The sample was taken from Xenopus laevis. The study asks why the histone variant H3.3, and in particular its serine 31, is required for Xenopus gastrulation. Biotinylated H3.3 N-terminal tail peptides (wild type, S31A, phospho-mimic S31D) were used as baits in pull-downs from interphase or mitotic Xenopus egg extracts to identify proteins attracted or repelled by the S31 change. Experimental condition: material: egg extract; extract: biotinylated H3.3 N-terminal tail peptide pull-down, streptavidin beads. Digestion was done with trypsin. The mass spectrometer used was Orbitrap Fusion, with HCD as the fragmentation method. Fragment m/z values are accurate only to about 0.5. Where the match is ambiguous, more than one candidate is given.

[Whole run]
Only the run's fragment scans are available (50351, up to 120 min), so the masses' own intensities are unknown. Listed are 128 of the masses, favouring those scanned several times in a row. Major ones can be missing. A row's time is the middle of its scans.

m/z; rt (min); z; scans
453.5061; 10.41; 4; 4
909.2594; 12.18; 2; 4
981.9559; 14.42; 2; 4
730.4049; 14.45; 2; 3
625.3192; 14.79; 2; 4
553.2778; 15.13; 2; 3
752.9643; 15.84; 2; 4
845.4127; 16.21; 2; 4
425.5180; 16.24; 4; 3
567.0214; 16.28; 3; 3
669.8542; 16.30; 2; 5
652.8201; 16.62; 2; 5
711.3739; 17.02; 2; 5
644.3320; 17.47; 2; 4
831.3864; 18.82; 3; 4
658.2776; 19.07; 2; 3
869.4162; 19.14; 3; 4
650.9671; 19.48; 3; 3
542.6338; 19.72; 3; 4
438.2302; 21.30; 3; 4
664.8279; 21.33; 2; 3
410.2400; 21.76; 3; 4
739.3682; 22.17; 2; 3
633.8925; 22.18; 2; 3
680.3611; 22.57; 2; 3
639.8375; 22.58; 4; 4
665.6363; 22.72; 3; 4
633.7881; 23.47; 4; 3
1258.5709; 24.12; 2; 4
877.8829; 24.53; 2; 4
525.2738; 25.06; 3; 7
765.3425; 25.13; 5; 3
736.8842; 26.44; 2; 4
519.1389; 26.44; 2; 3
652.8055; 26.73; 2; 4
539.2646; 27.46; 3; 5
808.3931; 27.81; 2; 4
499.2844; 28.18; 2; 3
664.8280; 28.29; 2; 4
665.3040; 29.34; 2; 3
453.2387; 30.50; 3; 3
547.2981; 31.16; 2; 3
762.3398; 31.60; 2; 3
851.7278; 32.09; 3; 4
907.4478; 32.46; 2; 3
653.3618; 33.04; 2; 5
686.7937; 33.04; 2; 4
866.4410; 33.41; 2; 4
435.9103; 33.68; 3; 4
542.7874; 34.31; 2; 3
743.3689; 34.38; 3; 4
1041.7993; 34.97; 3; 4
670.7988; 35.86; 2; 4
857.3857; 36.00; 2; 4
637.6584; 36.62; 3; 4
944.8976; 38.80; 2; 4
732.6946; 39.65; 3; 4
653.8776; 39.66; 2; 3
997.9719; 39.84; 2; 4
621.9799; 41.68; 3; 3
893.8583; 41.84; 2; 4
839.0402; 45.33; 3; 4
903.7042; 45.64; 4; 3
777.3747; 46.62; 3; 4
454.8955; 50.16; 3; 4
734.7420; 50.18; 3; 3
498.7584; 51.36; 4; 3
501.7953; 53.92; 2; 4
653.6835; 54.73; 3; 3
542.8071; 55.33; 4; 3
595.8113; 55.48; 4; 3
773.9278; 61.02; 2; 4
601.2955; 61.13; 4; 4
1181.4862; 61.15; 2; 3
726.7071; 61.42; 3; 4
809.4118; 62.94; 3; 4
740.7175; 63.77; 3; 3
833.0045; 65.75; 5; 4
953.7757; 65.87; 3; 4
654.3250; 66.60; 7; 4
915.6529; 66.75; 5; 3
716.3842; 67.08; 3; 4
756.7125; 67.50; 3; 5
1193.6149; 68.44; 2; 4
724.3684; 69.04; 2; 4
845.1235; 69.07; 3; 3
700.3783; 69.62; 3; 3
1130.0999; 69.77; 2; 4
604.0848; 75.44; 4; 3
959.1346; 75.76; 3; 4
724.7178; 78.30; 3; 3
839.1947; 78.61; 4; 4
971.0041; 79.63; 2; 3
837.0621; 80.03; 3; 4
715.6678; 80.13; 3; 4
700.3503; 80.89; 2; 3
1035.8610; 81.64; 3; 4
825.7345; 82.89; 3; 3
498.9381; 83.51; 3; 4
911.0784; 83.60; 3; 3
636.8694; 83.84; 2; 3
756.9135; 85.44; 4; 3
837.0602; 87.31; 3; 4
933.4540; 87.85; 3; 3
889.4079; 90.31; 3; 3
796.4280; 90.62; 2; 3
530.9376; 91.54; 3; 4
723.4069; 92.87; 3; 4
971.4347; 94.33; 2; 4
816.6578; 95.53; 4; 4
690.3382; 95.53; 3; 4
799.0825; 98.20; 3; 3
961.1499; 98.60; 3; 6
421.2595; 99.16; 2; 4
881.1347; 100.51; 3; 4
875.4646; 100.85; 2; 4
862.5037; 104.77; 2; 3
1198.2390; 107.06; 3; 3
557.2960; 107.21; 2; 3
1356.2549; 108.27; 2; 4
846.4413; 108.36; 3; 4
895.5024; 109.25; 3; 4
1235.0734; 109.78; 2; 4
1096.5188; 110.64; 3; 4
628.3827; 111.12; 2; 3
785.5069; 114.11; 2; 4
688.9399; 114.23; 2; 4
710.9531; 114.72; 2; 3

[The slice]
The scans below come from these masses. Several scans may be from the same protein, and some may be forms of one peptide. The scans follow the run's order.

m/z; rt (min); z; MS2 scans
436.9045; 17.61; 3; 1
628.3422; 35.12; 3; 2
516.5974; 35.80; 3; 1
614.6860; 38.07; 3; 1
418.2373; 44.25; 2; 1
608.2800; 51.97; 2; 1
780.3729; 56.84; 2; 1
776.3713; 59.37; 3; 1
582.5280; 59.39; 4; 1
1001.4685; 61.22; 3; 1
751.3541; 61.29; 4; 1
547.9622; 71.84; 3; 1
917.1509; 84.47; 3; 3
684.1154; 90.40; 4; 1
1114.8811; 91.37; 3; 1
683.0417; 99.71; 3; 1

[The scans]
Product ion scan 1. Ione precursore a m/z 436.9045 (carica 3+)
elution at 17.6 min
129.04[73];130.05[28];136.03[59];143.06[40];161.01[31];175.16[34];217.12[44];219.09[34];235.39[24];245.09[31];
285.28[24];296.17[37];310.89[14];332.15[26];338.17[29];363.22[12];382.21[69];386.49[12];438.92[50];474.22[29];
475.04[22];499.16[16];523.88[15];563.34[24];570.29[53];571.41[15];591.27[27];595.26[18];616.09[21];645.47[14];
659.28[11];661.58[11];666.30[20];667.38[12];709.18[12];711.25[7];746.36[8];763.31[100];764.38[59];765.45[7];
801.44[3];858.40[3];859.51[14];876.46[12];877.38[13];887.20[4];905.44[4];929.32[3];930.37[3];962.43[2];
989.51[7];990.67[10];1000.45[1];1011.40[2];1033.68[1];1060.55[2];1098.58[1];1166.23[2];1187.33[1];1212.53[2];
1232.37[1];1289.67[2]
Fragment assignments: 175.16 [y1 +R]; 338.17 [y2 +Y]; 595.26 [y4 +KE]; 666.30 [y5 +A]; 763.31 [y6 +P]; 382.21 [y6²⁺]; 876.46 [y7 +L]; 438.92 [y7²⁺]; 989.51 [y8 +L]; 746.36 [y6-NH3]; 858.40 [y7-H2O]; 859.51 [y7-NH3]; 161.01 [a2]; 136.03 [imm. Y]; 764.38 [y6 iso1]
ID: TSMLLPAKEYR
How sure: 99%
Source protein: Coatomer subunit beta' (copb2.S, Q7ZTR0)

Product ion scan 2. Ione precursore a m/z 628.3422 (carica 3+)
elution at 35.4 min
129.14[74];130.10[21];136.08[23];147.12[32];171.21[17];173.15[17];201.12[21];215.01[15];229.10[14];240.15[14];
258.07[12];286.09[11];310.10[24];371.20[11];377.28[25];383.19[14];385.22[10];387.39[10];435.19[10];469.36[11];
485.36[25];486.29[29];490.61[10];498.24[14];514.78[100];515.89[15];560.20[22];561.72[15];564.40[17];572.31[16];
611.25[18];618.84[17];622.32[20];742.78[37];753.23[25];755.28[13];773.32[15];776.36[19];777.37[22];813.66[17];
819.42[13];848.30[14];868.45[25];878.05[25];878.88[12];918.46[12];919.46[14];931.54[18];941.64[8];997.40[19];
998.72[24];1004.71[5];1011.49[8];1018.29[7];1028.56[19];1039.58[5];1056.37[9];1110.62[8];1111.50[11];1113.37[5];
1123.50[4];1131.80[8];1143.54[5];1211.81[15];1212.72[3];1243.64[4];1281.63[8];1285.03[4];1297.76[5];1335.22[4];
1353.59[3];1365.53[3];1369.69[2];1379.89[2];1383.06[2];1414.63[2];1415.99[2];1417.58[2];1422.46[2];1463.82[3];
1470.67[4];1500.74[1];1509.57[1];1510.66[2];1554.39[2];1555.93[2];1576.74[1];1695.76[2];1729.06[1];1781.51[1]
Fragment assignments: 147.12 [y1 +K]; 383.19 [y3 +HV]; 753.23 [y6 +IKE]; 377.28 [y6²⁺]; 868.45 [y7 +D]; 1110.62 [y9 +LE]; 1211.81 [y10 +T]; 813.66 [y14²⁺]; 878.05 [y15²⁺ +E]; 258.07 [b2 +KE]; 371.20 [b3 +L]; 486.29 [b4 +D]; 773.32 [b7 +SVT]; 387.39 [b7²⁺]; 1243.64 [b11]; 1500.74 [b13 +KE]; 819.42 [b14²⁺ +H]; 129.14 [y1-H2O]; 229.10 [y2-NH3]; 240.15 [b2-H2O]; 755.28 [b7-H2O]; 1113.37 [b10-NH3]; 1353.59 [b12-H2O]; 742.78 [b13-NH3²⁺]; 997.40 [y8 or b9-H2O]; 1212.72 [y10 iso1]
ID: KELDSVTLEDIKEHVK
How sure: 99%
Source protein: 26S proteasome non-ATPase regulatory subunit 3 (XELAEV_18043155mg, A0A974H2J6)

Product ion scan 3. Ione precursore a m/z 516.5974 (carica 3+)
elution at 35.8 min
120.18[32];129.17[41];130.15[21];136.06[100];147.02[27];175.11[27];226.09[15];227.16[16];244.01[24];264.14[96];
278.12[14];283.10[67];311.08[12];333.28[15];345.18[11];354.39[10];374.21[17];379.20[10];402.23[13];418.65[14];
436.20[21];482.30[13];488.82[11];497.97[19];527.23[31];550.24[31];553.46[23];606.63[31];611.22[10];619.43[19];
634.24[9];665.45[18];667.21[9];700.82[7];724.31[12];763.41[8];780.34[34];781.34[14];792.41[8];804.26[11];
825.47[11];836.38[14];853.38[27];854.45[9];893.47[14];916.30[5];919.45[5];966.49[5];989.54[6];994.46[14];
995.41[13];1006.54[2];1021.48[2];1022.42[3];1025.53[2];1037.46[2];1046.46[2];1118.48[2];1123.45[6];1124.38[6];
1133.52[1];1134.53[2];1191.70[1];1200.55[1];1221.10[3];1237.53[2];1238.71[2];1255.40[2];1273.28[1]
Fragment assignments: 147.02 [y1 +K]; 374.21 [y3 +NL]; 665.45 [y5 +YK]; 333.28 [y5²⁺]; 780.34 [y6 +D]; 893.47 [y7 +I]; 994.46 [y8 +T]; 497.97 [y8²⁺]; 1123.45 [y9 +E]; 1237.53 [y10 +N]; 619.43 [y10²⁺]; 700.82 [y11²⁺ +Y]; 311.08 [b2 +FY]; 1046.46 [b8]; 129.17 [y1-H2O]; 763.41 [y6-NH3]; 488.82 [y8-H2O²⁺]; 553.46 [y9-H2O²⁺]; 283.10 [a2]; 120.18 [imm. F]; 136.06 [imm. Y]; 781.34 [y6 iso1]; 1124.38 [y9 iso1]; 1238.71 [y10 iso1]
ID: FYNETIDYKNLK
How sure: 99%
Source protein: a variant or close relative of Cytochrome c oxidase subunit NDUFA4 (ndufa4.L, Q6GQ91)

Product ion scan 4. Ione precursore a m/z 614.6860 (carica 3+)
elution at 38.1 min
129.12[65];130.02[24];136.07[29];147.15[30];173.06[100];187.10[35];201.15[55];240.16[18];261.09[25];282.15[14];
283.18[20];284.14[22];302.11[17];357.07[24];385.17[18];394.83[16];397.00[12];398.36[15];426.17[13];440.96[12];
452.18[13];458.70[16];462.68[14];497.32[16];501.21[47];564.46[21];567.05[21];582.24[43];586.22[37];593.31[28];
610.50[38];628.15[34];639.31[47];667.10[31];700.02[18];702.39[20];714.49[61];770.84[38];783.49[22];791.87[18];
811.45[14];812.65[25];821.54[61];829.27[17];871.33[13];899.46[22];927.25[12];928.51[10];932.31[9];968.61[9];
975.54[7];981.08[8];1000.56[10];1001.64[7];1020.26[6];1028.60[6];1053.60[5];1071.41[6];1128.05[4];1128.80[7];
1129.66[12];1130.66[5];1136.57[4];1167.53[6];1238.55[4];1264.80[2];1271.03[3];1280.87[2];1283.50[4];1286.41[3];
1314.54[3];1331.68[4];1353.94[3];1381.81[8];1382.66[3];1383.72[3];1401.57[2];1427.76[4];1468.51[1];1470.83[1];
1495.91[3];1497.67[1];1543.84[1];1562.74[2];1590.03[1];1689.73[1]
Fragment assignments: 147.15 [y1 +K]; 261.09 [y2 +N]; 871.33 [y7]; 1128.80 [y9 +EQ]; 1427.76 [y12 +NGK]; 770.84 [y13²⁺ +I]; 821.54 [y14²⁺ +T]; 201.15 [b2 +SL]; 302.11 [b3 +T]; 586.22 [b6 +ING]; 1353.94 [b12]; 452.18 [b12³⁺]; 791.87 [b14²⁺ +LD]; 129.12 [y1-H2O]; 812.65 [y14-H2O²⁺]; 284.14 [b3-H2O]; 173.06 [a2]; 714.49 [b7 or y12²⁺]
ID: SLTINGKEQLLRLDNK
How sure: 99%
Source protein: DnaJ homolog subfamily B member 6-B (dnajb6-b, Q5XGU5)

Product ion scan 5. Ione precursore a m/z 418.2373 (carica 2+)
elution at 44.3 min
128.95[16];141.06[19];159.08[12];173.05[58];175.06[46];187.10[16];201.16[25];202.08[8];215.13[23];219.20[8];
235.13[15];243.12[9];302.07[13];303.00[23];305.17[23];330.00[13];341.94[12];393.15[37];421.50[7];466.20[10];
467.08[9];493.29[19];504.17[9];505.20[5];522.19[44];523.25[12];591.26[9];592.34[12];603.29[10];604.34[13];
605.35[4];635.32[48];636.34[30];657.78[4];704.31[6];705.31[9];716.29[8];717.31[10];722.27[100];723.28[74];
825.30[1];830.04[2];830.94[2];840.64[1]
Fragment assignments: 175.06 [y1 +R]; 393.15 [y3 +AF]; 522.19 [y4 +E]; 635.32 [y5 +L]; 722.27 [y6 +S]; 201.16 [b2 +IS]; 305.17 [y2-NH3]; 504.17 [y4-H2O]; 704.31 [y6-H2O]; 705.31 [y6-NH3]; 173.05 [a2]; 523.25 [y4 iso1]
ID: ISLEAFR
How sure: 98%
Source protein: NmrA-like family domain-containing protein 1 (nmral1.L, A0A8J1LSW8)

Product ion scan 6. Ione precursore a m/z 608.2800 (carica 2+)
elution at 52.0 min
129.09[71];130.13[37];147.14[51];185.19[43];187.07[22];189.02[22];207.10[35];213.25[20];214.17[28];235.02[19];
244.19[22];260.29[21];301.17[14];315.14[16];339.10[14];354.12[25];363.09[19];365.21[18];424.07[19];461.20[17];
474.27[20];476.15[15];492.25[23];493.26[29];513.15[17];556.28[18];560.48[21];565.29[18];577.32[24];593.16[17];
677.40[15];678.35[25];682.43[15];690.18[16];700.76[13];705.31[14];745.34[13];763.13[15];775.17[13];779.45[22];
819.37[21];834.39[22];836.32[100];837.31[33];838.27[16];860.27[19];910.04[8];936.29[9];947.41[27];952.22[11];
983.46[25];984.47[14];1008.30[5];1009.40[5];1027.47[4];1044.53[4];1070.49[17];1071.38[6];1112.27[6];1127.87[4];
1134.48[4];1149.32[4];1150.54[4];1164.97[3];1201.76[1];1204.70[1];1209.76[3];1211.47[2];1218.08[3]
Fragment assignments: 147.14 [y1 +K]; 260.29 [y2 +I]; 363.09 [y3 +C]; 492.25 [y4 +E]; 678.35 [y5 +W]; 779.45 [y6 +T]; 836.32 [y7 +G]; 983.46 [y8 +F]; 1070.49 [y9 +S]; 129.09 [y1-H2O]; 474.27 [y4-H2O]; 819.37 [y7-NH3]; 214.17 [b3-H2O]; 705.31 [b7-H2O]; 834.39 [b8-H2O]; 837.31 [y7 iso1]; 984.47 [y8 iso1]; 1071.38 [y9 iso1]
ID: GSSFGTWECIK with an M+1 precursor
How sure: 99%
Source protein: Uncharacterized protein (XELAEV_18044446mg, A0A974H3D2)

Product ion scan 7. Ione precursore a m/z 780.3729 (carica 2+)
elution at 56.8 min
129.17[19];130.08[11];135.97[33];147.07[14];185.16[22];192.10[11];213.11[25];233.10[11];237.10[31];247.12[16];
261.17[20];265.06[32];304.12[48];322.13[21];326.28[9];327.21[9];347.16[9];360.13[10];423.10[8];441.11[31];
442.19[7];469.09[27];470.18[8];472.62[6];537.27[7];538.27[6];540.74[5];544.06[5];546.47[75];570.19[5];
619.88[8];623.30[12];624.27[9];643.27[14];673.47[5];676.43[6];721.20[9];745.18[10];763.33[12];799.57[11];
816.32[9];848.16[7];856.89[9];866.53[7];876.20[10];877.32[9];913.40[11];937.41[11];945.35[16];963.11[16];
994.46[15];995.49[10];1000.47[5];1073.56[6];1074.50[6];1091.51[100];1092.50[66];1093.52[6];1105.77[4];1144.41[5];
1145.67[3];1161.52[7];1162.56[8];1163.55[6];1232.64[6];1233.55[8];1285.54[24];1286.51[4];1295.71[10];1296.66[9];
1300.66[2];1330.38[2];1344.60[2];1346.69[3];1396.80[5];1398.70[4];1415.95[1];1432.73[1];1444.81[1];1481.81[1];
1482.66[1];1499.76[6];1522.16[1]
Fragment assignments: 147.07 [y1 +K]; 347.16 [y3 +AE]; 866.53 [y7]; 994.46 [y9 +GA]; 1091.51 [y10 +P]; 546.47 [y10²⁺]; 619.88 [y11²⁺ +F]; 1295.71 [y12 +G]; 265.06 [b2 +YT]; 322.13 [b3 +G]; 469.09 [b4 +F]; 129.17 [y1-H2O]; 1073.56 [y10-H2O]; 537.27 [y10-H2O²⁺]; 247.12 [b2-H2O]; 304.12 [b3-H2O]; 237.10 [a2]; 441.11 [a4]; 623.30 [b6 or y5]; 937.41 [y8 or b9]; 470.18 [b4 iso1]; 995.49 [y9 iso1]; 1092.50 [y10 iso1]; 1296.66 [y12 iso1]
ID: YTGFPGAQDYLAEK
How sure: 99%
Source protein: Histone-lysine N-methyltransferase SETD1B-like isoform X1 (LOC108719565, A0A8J1L2W3)

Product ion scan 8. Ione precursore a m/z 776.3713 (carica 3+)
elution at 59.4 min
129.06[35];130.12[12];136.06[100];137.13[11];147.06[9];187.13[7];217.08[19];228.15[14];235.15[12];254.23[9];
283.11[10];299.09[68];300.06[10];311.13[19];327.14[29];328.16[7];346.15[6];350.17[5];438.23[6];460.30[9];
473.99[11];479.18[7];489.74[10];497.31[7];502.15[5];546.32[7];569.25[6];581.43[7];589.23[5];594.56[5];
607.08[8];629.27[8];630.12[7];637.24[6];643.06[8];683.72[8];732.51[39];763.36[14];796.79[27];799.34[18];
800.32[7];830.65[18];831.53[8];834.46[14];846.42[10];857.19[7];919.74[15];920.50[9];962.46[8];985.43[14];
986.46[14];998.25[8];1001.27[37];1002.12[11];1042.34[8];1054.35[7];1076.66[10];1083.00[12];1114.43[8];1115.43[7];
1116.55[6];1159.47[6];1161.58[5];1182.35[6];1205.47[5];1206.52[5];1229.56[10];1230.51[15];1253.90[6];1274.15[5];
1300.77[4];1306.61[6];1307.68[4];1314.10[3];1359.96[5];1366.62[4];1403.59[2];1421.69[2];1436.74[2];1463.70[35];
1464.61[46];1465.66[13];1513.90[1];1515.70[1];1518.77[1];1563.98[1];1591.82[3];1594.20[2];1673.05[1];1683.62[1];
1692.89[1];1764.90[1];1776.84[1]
Fragment assignments: 629.27 [y4]; 799.34 [y6 +GL]; 985.43 [y7 +W]; 1114.43 [y8 +E]; 1229.56 [y9 +D]; 1366.62 [y10 +H]; 683.72 [y10²⁺]; 1463.70 [y11 +P]; 732.51 [y11²⁺]; 1591.82 [y12 +K]; 796.79 [y12²⁺]; 919.74 [y14²⁺ +FV]; 1001.27 [y15²⁺ +Y]; 1083.00 [y16²⁺ +Y]; 327.14 [b2 +YY]; 637.24 [b4 +YF]; 986.46 [b15-H2O²⁺]; 299.09 [a2]; 607.08 [b9²⁺ or y9-NH3²⁺]; 136.06 [imm. Y]; 800.32 [y6 iso1]; 1115.43 [y8 iso1]
ID: YYYFVKPHDEWGLQYYR
How sure: 99%
Source protein: Uncharacterized protein (XELAEV_18044446mg, A0A974H3D2)

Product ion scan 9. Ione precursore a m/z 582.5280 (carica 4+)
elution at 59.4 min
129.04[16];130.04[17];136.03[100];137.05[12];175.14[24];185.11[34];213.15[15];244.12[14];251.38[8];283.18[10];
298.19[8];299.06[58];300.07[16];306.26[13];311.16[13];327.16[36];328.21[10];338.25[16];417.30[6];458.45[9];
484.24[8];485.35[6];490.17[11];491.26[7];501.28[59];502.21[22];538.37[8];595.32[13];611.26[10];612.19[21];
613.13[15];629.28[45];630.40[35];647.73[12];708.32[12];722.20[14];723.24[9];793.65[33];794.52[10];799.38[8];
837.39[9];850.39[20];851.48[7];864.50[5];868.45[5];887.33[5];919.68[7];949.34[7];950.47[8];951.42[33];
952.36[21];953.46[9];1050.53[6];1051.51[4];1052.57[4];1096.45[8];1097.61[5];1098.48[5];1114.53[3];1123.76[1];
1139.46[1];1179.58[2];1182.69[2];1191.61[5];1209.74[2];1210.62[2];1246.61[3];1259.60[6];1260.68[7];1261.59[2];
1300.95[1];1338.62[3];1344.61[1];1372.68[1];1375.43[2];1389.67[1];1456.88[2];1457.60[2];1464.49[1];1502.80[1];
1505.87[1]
The same neutral mass as scan 8, at another charge and at about the same time. The peaks in common include that scan's b2, y4, y6, y8 and y14²⁺.
Fragment assignments: 175.14 [y1 +R]; 338.25 [y2 +Y]; 501.28 [y3 +Y]; 251.38 [y3²⁺]; 629.28 [y4 +Q]; 799.38 [y6 +GL]; 1114.53 [y8 +EW]; 919.68 [y14²⁺]; 722.20 [y16³⁺ +YY]; 327.16 [b2 +YY]; 490.17 [b3 +Y]; 864.50 [b6 +FVK]; 1098.48 [b8 +PH]; 793.65 [b12²⁺]; 850.39 [b13²⁺ +L]; 484.24 [y3-NH3]; 611.26 [y4-H2O]; 1096.45 [y8-H2O]; 299.06 [a2]; 708.32 [a5]; 837.39 [y13-NH3²⁺ or y13-H2O²⁺]; 136.03 [imm. Y]; 502.21 [y3 iso1]; 1097.61 [y8-H2O iso1]
ID: YYYFVKPHDEWGLQYYR
How sure: 99%
Source protein: Uncharacterized protein (XELAEV_18044446mg, A0A974H3D2)

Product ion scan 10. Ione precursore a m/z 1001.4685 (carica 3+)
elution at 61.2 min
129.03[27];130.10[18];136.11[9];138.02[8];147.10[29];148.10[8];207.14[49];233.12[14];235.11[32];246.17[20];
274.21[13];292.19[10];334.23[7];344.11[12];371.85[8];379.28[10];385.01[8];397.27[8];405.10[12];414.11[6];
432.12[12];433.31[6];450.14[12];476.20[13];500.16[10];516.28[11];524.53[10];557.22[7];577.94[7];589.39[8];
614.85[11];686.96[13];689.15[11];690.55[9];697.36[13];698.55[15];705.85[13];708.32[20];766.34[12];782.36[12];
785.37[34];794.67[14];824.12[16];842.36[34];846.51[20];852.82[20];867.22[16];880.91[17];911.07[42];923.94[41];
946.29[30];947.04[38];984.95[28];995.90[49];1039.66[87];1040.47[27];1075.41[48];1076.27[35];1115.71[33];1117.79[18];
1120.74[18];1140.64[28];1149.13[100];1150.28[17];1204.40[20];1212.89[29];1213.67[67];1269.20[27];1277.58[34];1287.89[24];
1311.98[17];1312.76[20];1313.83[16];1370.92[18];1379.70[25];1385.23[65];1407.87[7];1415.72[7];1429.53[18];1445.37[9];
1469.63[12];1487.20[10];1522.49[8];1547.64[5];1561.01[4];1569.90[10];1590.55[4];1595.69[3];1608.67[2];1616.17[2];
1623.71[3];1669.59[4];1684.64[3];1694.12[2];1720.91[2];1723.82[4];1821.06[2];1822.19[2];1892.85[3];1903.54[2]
Fragment assignments: 147.10 [y1 +K]; 246.17 [y2 +V]; 516.28 [y9²⁺]; 785.37 [y14²⁺]; 842.36 [y15²⁺ +D]; 1821.06 [y16 +H]; 911.07 [y16²⁺]; 946.29 [y17²⁺ +A]; 1039.66 [y18²⁺ +W]; 1075.41 [y19²⁺ +A]; 766.34 [y20³⁺ +F]; 1212.89 [y21²⁺ +E]; 1277.58 [y22²⁺ +Q]; 1312.76 [y23²⁺ +A]; 235.11 [b2 +SF]; 292.19 [b3 +G]; 379.28 [b4 +S]; 450.14 [b5 +A]; 1608.67 [b15]; 129.03 [y1-H2O]; 1590.55 [b15-H2O]; 207.14 [a2]; 432.12 [y4 or b5-H2O]; 995.90 [p-H2O³⁺]; 136.11 [imm. Y]; 1822.19 [y16 iso1]
ID: SFGSAQEFAWAHDSSEYAIRESNSVVK
How sure: 99%
Source protein: Coatomer subunit beta' (copb2.S, Q7ZTR0)

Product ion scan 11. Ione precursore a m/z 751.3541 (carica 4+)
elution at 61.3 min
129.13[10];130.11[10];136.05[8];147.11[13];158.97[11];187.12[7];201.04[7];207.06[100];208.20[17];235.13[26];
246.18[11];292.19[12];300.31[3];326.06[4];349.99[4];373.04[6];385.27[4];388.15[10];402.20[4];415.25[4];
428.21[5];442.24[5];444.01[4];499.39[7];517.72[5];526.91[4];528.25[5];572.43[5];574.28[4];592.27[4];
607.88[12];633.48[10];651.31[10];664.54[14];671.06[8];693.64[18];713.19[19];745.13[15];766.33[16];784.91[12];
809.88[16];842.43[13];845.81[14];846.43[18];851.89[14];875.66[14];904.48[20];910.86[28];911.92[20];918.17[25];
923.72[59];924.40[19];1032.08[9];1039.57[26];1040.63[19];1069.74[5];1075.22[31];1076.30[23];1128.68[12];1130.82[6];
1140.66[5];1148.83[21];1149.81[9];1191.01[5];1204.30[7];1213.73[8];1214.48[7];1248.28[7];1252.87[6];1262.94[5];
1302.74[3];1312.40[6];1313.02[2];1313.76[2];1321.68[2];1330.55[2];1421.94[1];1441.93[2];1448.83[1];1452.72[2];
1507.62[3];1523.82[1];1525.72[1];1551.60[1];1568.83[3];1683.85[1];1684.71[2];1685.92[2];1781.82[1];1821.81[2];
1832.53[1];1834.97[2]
Same neutral mass as scan 10, in a different charge state and at about the same time. Shared peaks include scan 10's y2, y14²⁺, y15²⁺, y16²⁺, y18²⁺, y19²⁺, y20³⁺ and y23²⁺.
Fragment assignments: 147.11 [y1 +K]; 246.18 [y2 +V]; 1568.83 [y14]; 784.91 [y14²⁺]; 1683.85 [y15 +D]; 842.43 [y15²⁺]; 910.86 [y16²⁺ +H]; 607.88 [y16³⁺]; 1039.57 [y18²⁺ +WA]; 693.64 [y18³⁺]; 1075.22 [y19²⁺ +A]; 1148.83 [y20²⁺ +F]; 766.33 [y20³⁺]; 1313.02 [y23²⁺ +AQE]; 875.66 [y23³⁺]; 904.48 [y24³⁺ +S]; 923.72 [y25³⁺ +G]; 235.13 [b2 +SF]; 292.19 [b3 +G]; 129.13 [y1-H2O]; 130.11 [y1-NH3]; 415.25 [y4-NH3]; 528.25 [y5-H2O]; 1204.30 [y21-H2O²⁺]; 207.06 [a2]; 633.48 [y6 or y11²⁺]; 851.89 [y22³⁺ or b23-H2O³⁺]; 136.05 [imm. Y]; 158.97 [imm. W]
ID: SFGSAQEFAWAHDSSEYAIRESNSVVK
How sure: 99%
Source protein: Coatomer subunit beta' (copb2.S, Q7ZTR0)

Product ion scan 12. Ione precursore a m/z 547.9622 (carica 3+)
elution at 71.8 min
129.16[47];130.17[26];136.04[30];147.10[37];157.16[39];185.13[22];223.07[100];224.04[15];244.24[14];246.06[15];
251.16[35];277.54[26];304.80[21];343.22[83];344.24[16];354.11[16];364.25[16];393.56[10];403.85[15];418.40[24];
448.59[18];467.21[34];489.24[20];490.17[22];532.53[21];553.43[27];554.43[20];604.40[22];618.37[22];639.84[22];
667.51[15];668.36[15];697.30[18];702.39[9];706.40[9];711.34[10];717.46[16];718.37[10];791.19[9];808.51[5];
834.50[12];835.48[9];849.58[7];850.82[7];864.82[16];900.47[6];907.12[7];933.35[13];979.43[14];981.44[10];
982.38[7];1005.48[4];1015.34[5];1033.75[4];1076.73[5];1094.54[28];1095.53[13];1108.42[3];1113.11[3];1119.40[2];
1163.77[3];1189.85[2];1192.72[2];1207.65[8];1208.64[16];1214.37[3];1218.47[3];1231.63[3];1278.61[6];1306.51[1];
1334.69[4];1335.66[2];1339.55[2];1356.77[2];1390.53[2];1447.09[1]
Fragment assignments: 147.10 [y1 +K]; 489.24 [y4 +ITK]; 618.37 [y5 +E]; 717.46 [y6 +V]; 979.43 [y8 +DF]; 490.17 [y8²⁺]; 1094.54 [y9 +D]; 1207.65 [y10 +L]; 604.40 [y10²⁺]; 1278.61 [y11 +A]; 639.84 [y11²⁺]; 251.16 [b2 +SY]; 364.25 [b3 +I]; 129.16 [y1-H2O]; 223.07 [a2]; 136.04 [imm. Y]; 718.37 [y6 iso1]; 1095.53 [y9 iso1]
ID: SYIALDDFVEITKK
How sure: 99%
Source protein: Wolframin (wfs1.L, Q32NP9)

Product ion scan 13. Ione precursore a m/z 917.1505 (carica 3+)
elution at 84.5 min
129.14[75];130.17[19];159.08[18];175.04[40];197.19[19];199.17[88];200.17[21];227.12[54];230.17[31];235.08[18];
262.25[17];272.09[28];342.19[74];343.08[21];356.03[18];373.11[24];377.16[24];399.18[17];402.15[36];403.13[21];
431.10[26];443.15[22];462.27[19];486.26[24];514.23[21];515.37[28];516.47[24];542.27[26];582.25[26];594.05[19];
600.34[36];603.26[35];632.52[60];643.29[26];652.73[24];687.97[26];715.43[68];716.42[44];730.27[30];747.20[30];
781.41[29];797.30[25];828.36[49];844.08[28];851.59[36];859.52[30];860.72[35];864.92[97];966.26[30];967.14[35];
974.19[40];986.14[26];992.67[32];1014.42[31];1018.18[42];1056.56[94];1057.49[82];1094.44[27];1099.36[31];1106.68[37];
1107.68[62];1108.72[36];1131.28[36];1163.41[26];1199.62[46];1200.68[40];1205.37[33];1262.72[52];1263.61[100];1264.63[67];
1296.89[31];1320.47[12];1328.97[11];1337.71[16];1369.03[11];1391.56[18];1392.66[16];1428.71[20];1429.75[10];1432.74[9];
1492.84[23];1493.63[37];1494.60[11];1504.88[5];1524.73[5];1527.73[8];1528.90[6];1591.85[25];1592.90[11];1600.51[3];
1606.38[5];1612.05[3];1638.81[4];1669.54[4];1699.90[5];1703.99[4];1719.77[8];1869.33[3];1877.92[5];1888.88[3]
Fragment assignments: 175.04 [y1 +R]; 272.09 [y2 +P]; 373.11 [y3 +T]; 966.26 [y8]; 1263.61 [y11 +PTV]; 632.52 [y11²⁺]; 1391.56 [y12 +Q]; 1492.84 [y13 +T]; 747.20 [y13²⁺]; 1591.85 [y14 +V]; 1719.77 [y15 +Q]; 860.72 [y15²⁺]; 974.19 [y17²⁺ +NL]; 1131.28 [y21²⁺]; 227.12 [b2 +LL]; 342.19 [b3 +D]; 603.26 [b6 +FGG]; 199.17 [a2]; 1264.63 [y11 iso1]; 1392.66 [y12 iso1]; 1592.90 [y14 iso1]
ID: LLDFGGLSNLQVTQPTVGM[+15.9949]NFKTPR
How sure: 99%
Source protein: Small ribosomal subunit protein eS17 (XELAEV_18020741mg, A0A974HR99)

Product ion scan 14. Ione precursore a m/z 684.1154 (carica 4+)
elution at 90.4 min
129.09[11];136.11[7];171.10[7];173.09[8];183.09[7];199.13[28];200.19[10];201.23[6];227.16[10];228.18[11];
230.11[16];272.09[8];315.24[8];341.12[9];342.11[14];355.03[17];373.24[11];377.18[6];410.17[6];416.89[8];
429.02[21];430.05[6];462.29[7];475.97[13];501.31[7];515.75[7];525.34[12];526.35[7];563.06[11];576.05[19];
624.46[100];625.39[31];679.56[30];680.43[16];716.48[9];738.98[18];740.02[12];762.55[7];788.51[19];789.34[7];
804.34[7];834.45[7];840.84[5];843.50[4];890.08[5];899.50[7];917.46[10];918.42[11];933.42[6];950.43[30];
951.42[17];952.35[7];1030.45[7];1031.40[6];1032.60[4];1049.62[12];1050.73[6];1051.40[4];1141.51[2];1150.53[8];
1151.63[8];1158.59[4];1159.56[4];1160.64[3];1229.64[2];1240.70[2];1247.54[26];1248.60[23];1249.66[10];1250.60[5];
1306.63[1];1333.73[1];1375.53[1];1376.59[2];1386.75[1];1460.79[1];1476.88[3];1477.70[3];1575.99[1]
Compared with scan 13, the neutral mass is about 16.00 Da lighter. Shared peaks include that scan's b2, b3, y2 and y3. Shifted by that mass, divided by the ion's charge: that scan's y8 to 950.43, y11 to 1247.54, y11²⁺ to 624.46, y12 to 1375.53, y13 to 1476.88.
Fragment assignments: 272.09 [y2 +PR]; 373.24 [y3 +T]; 501.31 [y4 +K]; 762.55 [y6 +NF]; 950.43 [y8 +GM]; 475.97 [y8²⁺]; 1049.62 [y9 +V]; 525.34 [y9²⁺]; 1150.53 [y10 +T]; 576.05 [y10²⁺]; 1247.54 [y11 +P]; 624.46 [y11²⁺]; 1375.53 [y12 +Q]; 1476.88 [y13 +T]; 738.98 [y13²⁺]; 788.51 [y14²⁺ +V]; 227.16 [b2 +LL]; 342.11 [b3 +D]; 716.48 [b7]; 917.46 [b9 +SN]; 1030.45 [b10 +L]; 1158.59 [b11 +Q]; 355.03 [y3-H2O]; 933.42 [y8-NH3]; 1229.64 [y11-H2O]; 899.50 [b9-H2O]; 1141.51 [b11-NH3]; 1240.70 [b12-NH3]; 199.13 [a2]; 951.42 [y8 iso1]; 1050.73 [y9 iso1]; 1248.60 [y11 iso1]; 1477.70 [y13 iso1]
ID: LLDFGGLSNLQVTQPTVGMNFKTPR
How sure: 99%
Source protein: Small ribosomal subunit protein eS17 (XELAEV_18020741mg, A0A974HR99)

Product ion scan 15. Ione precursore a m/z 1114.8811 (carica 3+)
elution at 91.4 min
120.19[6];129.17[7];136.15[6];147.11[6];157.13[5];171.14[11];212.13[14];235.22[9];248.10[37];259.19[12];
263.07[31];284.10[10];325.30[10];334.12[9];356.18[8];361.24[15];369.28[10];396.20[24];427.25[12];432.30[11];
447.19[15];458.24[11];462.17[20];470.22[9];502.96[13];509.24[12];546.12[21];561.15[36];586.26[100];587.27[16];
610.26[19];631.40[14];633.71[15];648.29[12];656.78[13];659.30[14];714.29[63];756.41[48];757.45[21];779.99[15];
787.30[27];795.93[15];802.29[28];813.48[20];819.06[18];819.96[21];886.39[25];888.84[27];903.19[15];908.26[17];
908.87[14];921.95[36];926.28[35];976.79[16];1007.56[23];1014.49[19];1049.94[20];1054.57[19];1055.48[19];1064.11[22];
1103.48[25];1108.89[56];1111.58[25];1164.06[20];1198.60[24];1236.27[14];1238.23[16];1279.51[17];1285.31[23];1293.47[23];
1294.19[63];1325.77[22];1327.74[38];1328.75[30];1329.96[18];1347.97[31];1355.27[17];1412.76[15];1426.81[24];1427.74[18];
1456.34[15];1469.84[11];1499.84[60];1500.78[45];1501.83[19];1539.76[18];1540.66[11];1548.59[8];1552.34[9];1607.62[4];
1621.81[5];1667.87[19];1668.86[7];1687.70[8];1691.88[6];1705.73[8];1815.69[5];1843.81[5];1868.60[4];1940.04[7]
Fragment assignments: 147.11 [y1 +K]; 248.10 [y2 +T]; 361.24 [y3 +I]; 432.30 [y4 +A]; 659.30 [y7 +GGL]; 756.41 [y8 +P]; 1103.48 [y11 +SFL]; 1499.84 [y15]; 819.06 [y16²⁺ +H]; 1347.97 [y25²⁺]; 259.19 [b3 +SGN]; 648.29 [b6 +FNK]; 447.19 [b8²⁺ +DE]; 779.99 [b14²⁺]; 1705.73 [b15 +F]; 921.95 [b16²⁺ +H]; 1293.47 [b23²⁺]; 129.17 [y1-H2O]; 1198.60 [y12-H2O]; 1687.70 [b15-H2O]; 1054.57 [b19-H2O²⁺]; 1108.89 [p-H2O³⁺]; 120.19 [imm. F]; 757.45 [y8 iso1]; 1500.78 [y15 iso1]
ID: SGNFNKDEDSETFSFHPSVISFLPGGLAITK with an M+1 precursor
How sure: 20%
Competing matches: SGNFN[+0.9840]KDEDSETFSFHPSVISFLPGGLAITK - 5%; another sequence or form - 75%
Deamidation and a 13C precursor both add about 1 Da.
Source protein: Uncharacterized protein (XELAEV_18044446mg, A0A974H3D2), if the peptide is right

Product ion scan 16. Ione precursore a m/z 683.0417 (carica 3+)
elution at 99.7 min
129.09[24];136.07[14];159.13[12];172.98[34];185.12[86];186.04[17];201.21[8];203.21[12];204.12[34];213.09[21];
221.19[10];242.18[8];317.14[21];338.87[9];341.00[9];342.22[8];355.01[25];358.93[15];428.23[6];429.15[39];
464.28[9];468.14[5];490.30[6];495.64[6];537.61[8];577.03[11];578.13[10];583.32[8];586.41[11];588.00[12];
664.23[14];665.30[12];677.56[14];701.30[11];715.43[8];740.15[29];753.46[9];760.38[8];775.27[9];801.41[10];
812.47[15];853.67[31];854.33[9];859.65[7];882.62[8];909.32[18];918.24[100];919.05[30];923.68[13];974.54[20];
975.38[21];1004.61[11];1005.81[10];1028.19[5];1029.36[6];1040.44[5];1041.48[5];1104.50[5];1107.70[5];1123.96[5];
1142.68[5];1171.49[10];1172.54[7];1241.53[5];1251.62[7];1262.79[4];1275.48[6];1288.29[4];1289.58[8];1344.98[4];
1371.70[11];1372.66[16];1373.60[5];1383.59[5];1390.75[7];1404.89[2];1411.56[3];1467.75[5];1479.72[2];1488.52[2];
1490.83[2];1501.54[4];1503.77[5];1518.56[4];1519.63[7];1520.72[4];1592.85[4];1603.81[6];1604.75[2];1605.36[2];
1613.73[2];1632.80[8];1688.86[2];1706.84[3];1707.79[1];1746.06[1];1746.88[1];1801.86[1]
Fragment assignments: 204.12 [y2 +GK]; 317.14 [y3 +L]; 159.13 [y3²⁺]; 464.28 [y4 +F]; 664.23 [y6 +SL]; 740.15 [y13²⁺]; 853.67 [y15²⁺ +NL]; 918.24 [y16²⁺ +E]; 974.54 [y17²⁺ +I]; 213.09 [b2 +VI]; 1040.44 [b9]; 1383.59 [b12 +DLD]; 129.09 [y1-H2O]; 753.46 [b7-H2O]; 1251.62 [b11-NH3]; 185.12 [a2]; 428.23 [a4]
ID: VIENLDSLRDLDSLFLGK
How sure: 99%
Source protein: Protein phosphatase 1 regulatory subunit 7 (ppp1r7.L, A0A974CW24)

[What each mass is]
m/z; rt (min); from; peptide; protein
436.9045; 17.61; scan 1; TSMLLPAKEYR; copb2.S
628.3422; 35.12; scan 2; KELDSVTLEDIKEHVK; 26S proteasome non-ATPase regulatory subunit 3 (A0A974H2J6)
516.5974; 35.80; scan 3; FYNETIDYKNLK; a variant or close relative of ndufa4.L
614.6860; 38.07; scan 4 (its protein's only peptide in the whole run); SLTINGKEQLLRLDNK; dnajb6-b (rests on one peptide)
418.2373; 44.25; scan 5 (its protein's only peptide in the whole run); ISLEAFR; nmral1.L (rests on one peptide)
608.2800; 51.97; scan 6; GSSFGTWECIK with an M+1 precursor; Uncharacterized protein (A0A974H3D2)
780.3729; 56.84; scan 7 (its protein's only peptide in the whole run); YTGFPGAQDYLAEK; Histone-lysine N-methyltransferase SETD1B-like isoform X1 (A0A8J1L2W3) (rests on one peptide)
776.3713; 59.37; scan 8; YYYFVKPHDEWGLQYYR; Uncharacterized protein (A0A974H3D2)
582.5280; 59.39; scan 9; YYYFVKPHDEWGLQYYR; Uncharacterized protein (A0A974H3D2)
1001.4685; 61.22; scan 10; SFGSAQEFAWAHDSSEYAIRESNSVVK; copb2.S
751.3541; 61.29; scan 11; SFGSAQEFAWAHDSSEYAIRESNSVVK; copb2.S
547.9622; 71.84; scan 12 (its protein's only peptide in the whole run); SYIALDDFVEITKK; wfs1.L (rests on one peptide)
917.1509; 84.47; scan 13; LLDFGGLSNLQVTQPTVGM[+15.9949]NFKTPR; Small ribosomal subunit protein eS17 (A0A974HR99)
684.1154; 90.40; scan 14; LLDFGGLSNLQVTQPTVGMNFKTPR; Small ribosomal subunit protein eS17 (A0A974HR99)
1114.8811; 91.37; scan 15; SGNFNKDEDSETFSFHPSVISFLPGGLAITK with an M+1 precursor (only a guess); Uncharacterized protein (A0A974H3D2), if the peptide is right
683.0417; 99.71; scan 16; VIENLDSLRDLDSLFLGK; ppp1r7.L

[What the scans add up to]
- Scans 1, 10 and 11: 2 peptides of Coatomer subunit beta' (copb2.S, Q7ZTR0). These scans cover residues 387-413 and 815-825 of its 915 residues.
- Scans 6, 8 and 9: 2 peptides of Uncharacterized protein (XELAEV_18044446mg, A0A974H3D2). These scans cover residues 152-168 and 200-210 of its 341 residues. Scan 15 may belong here too.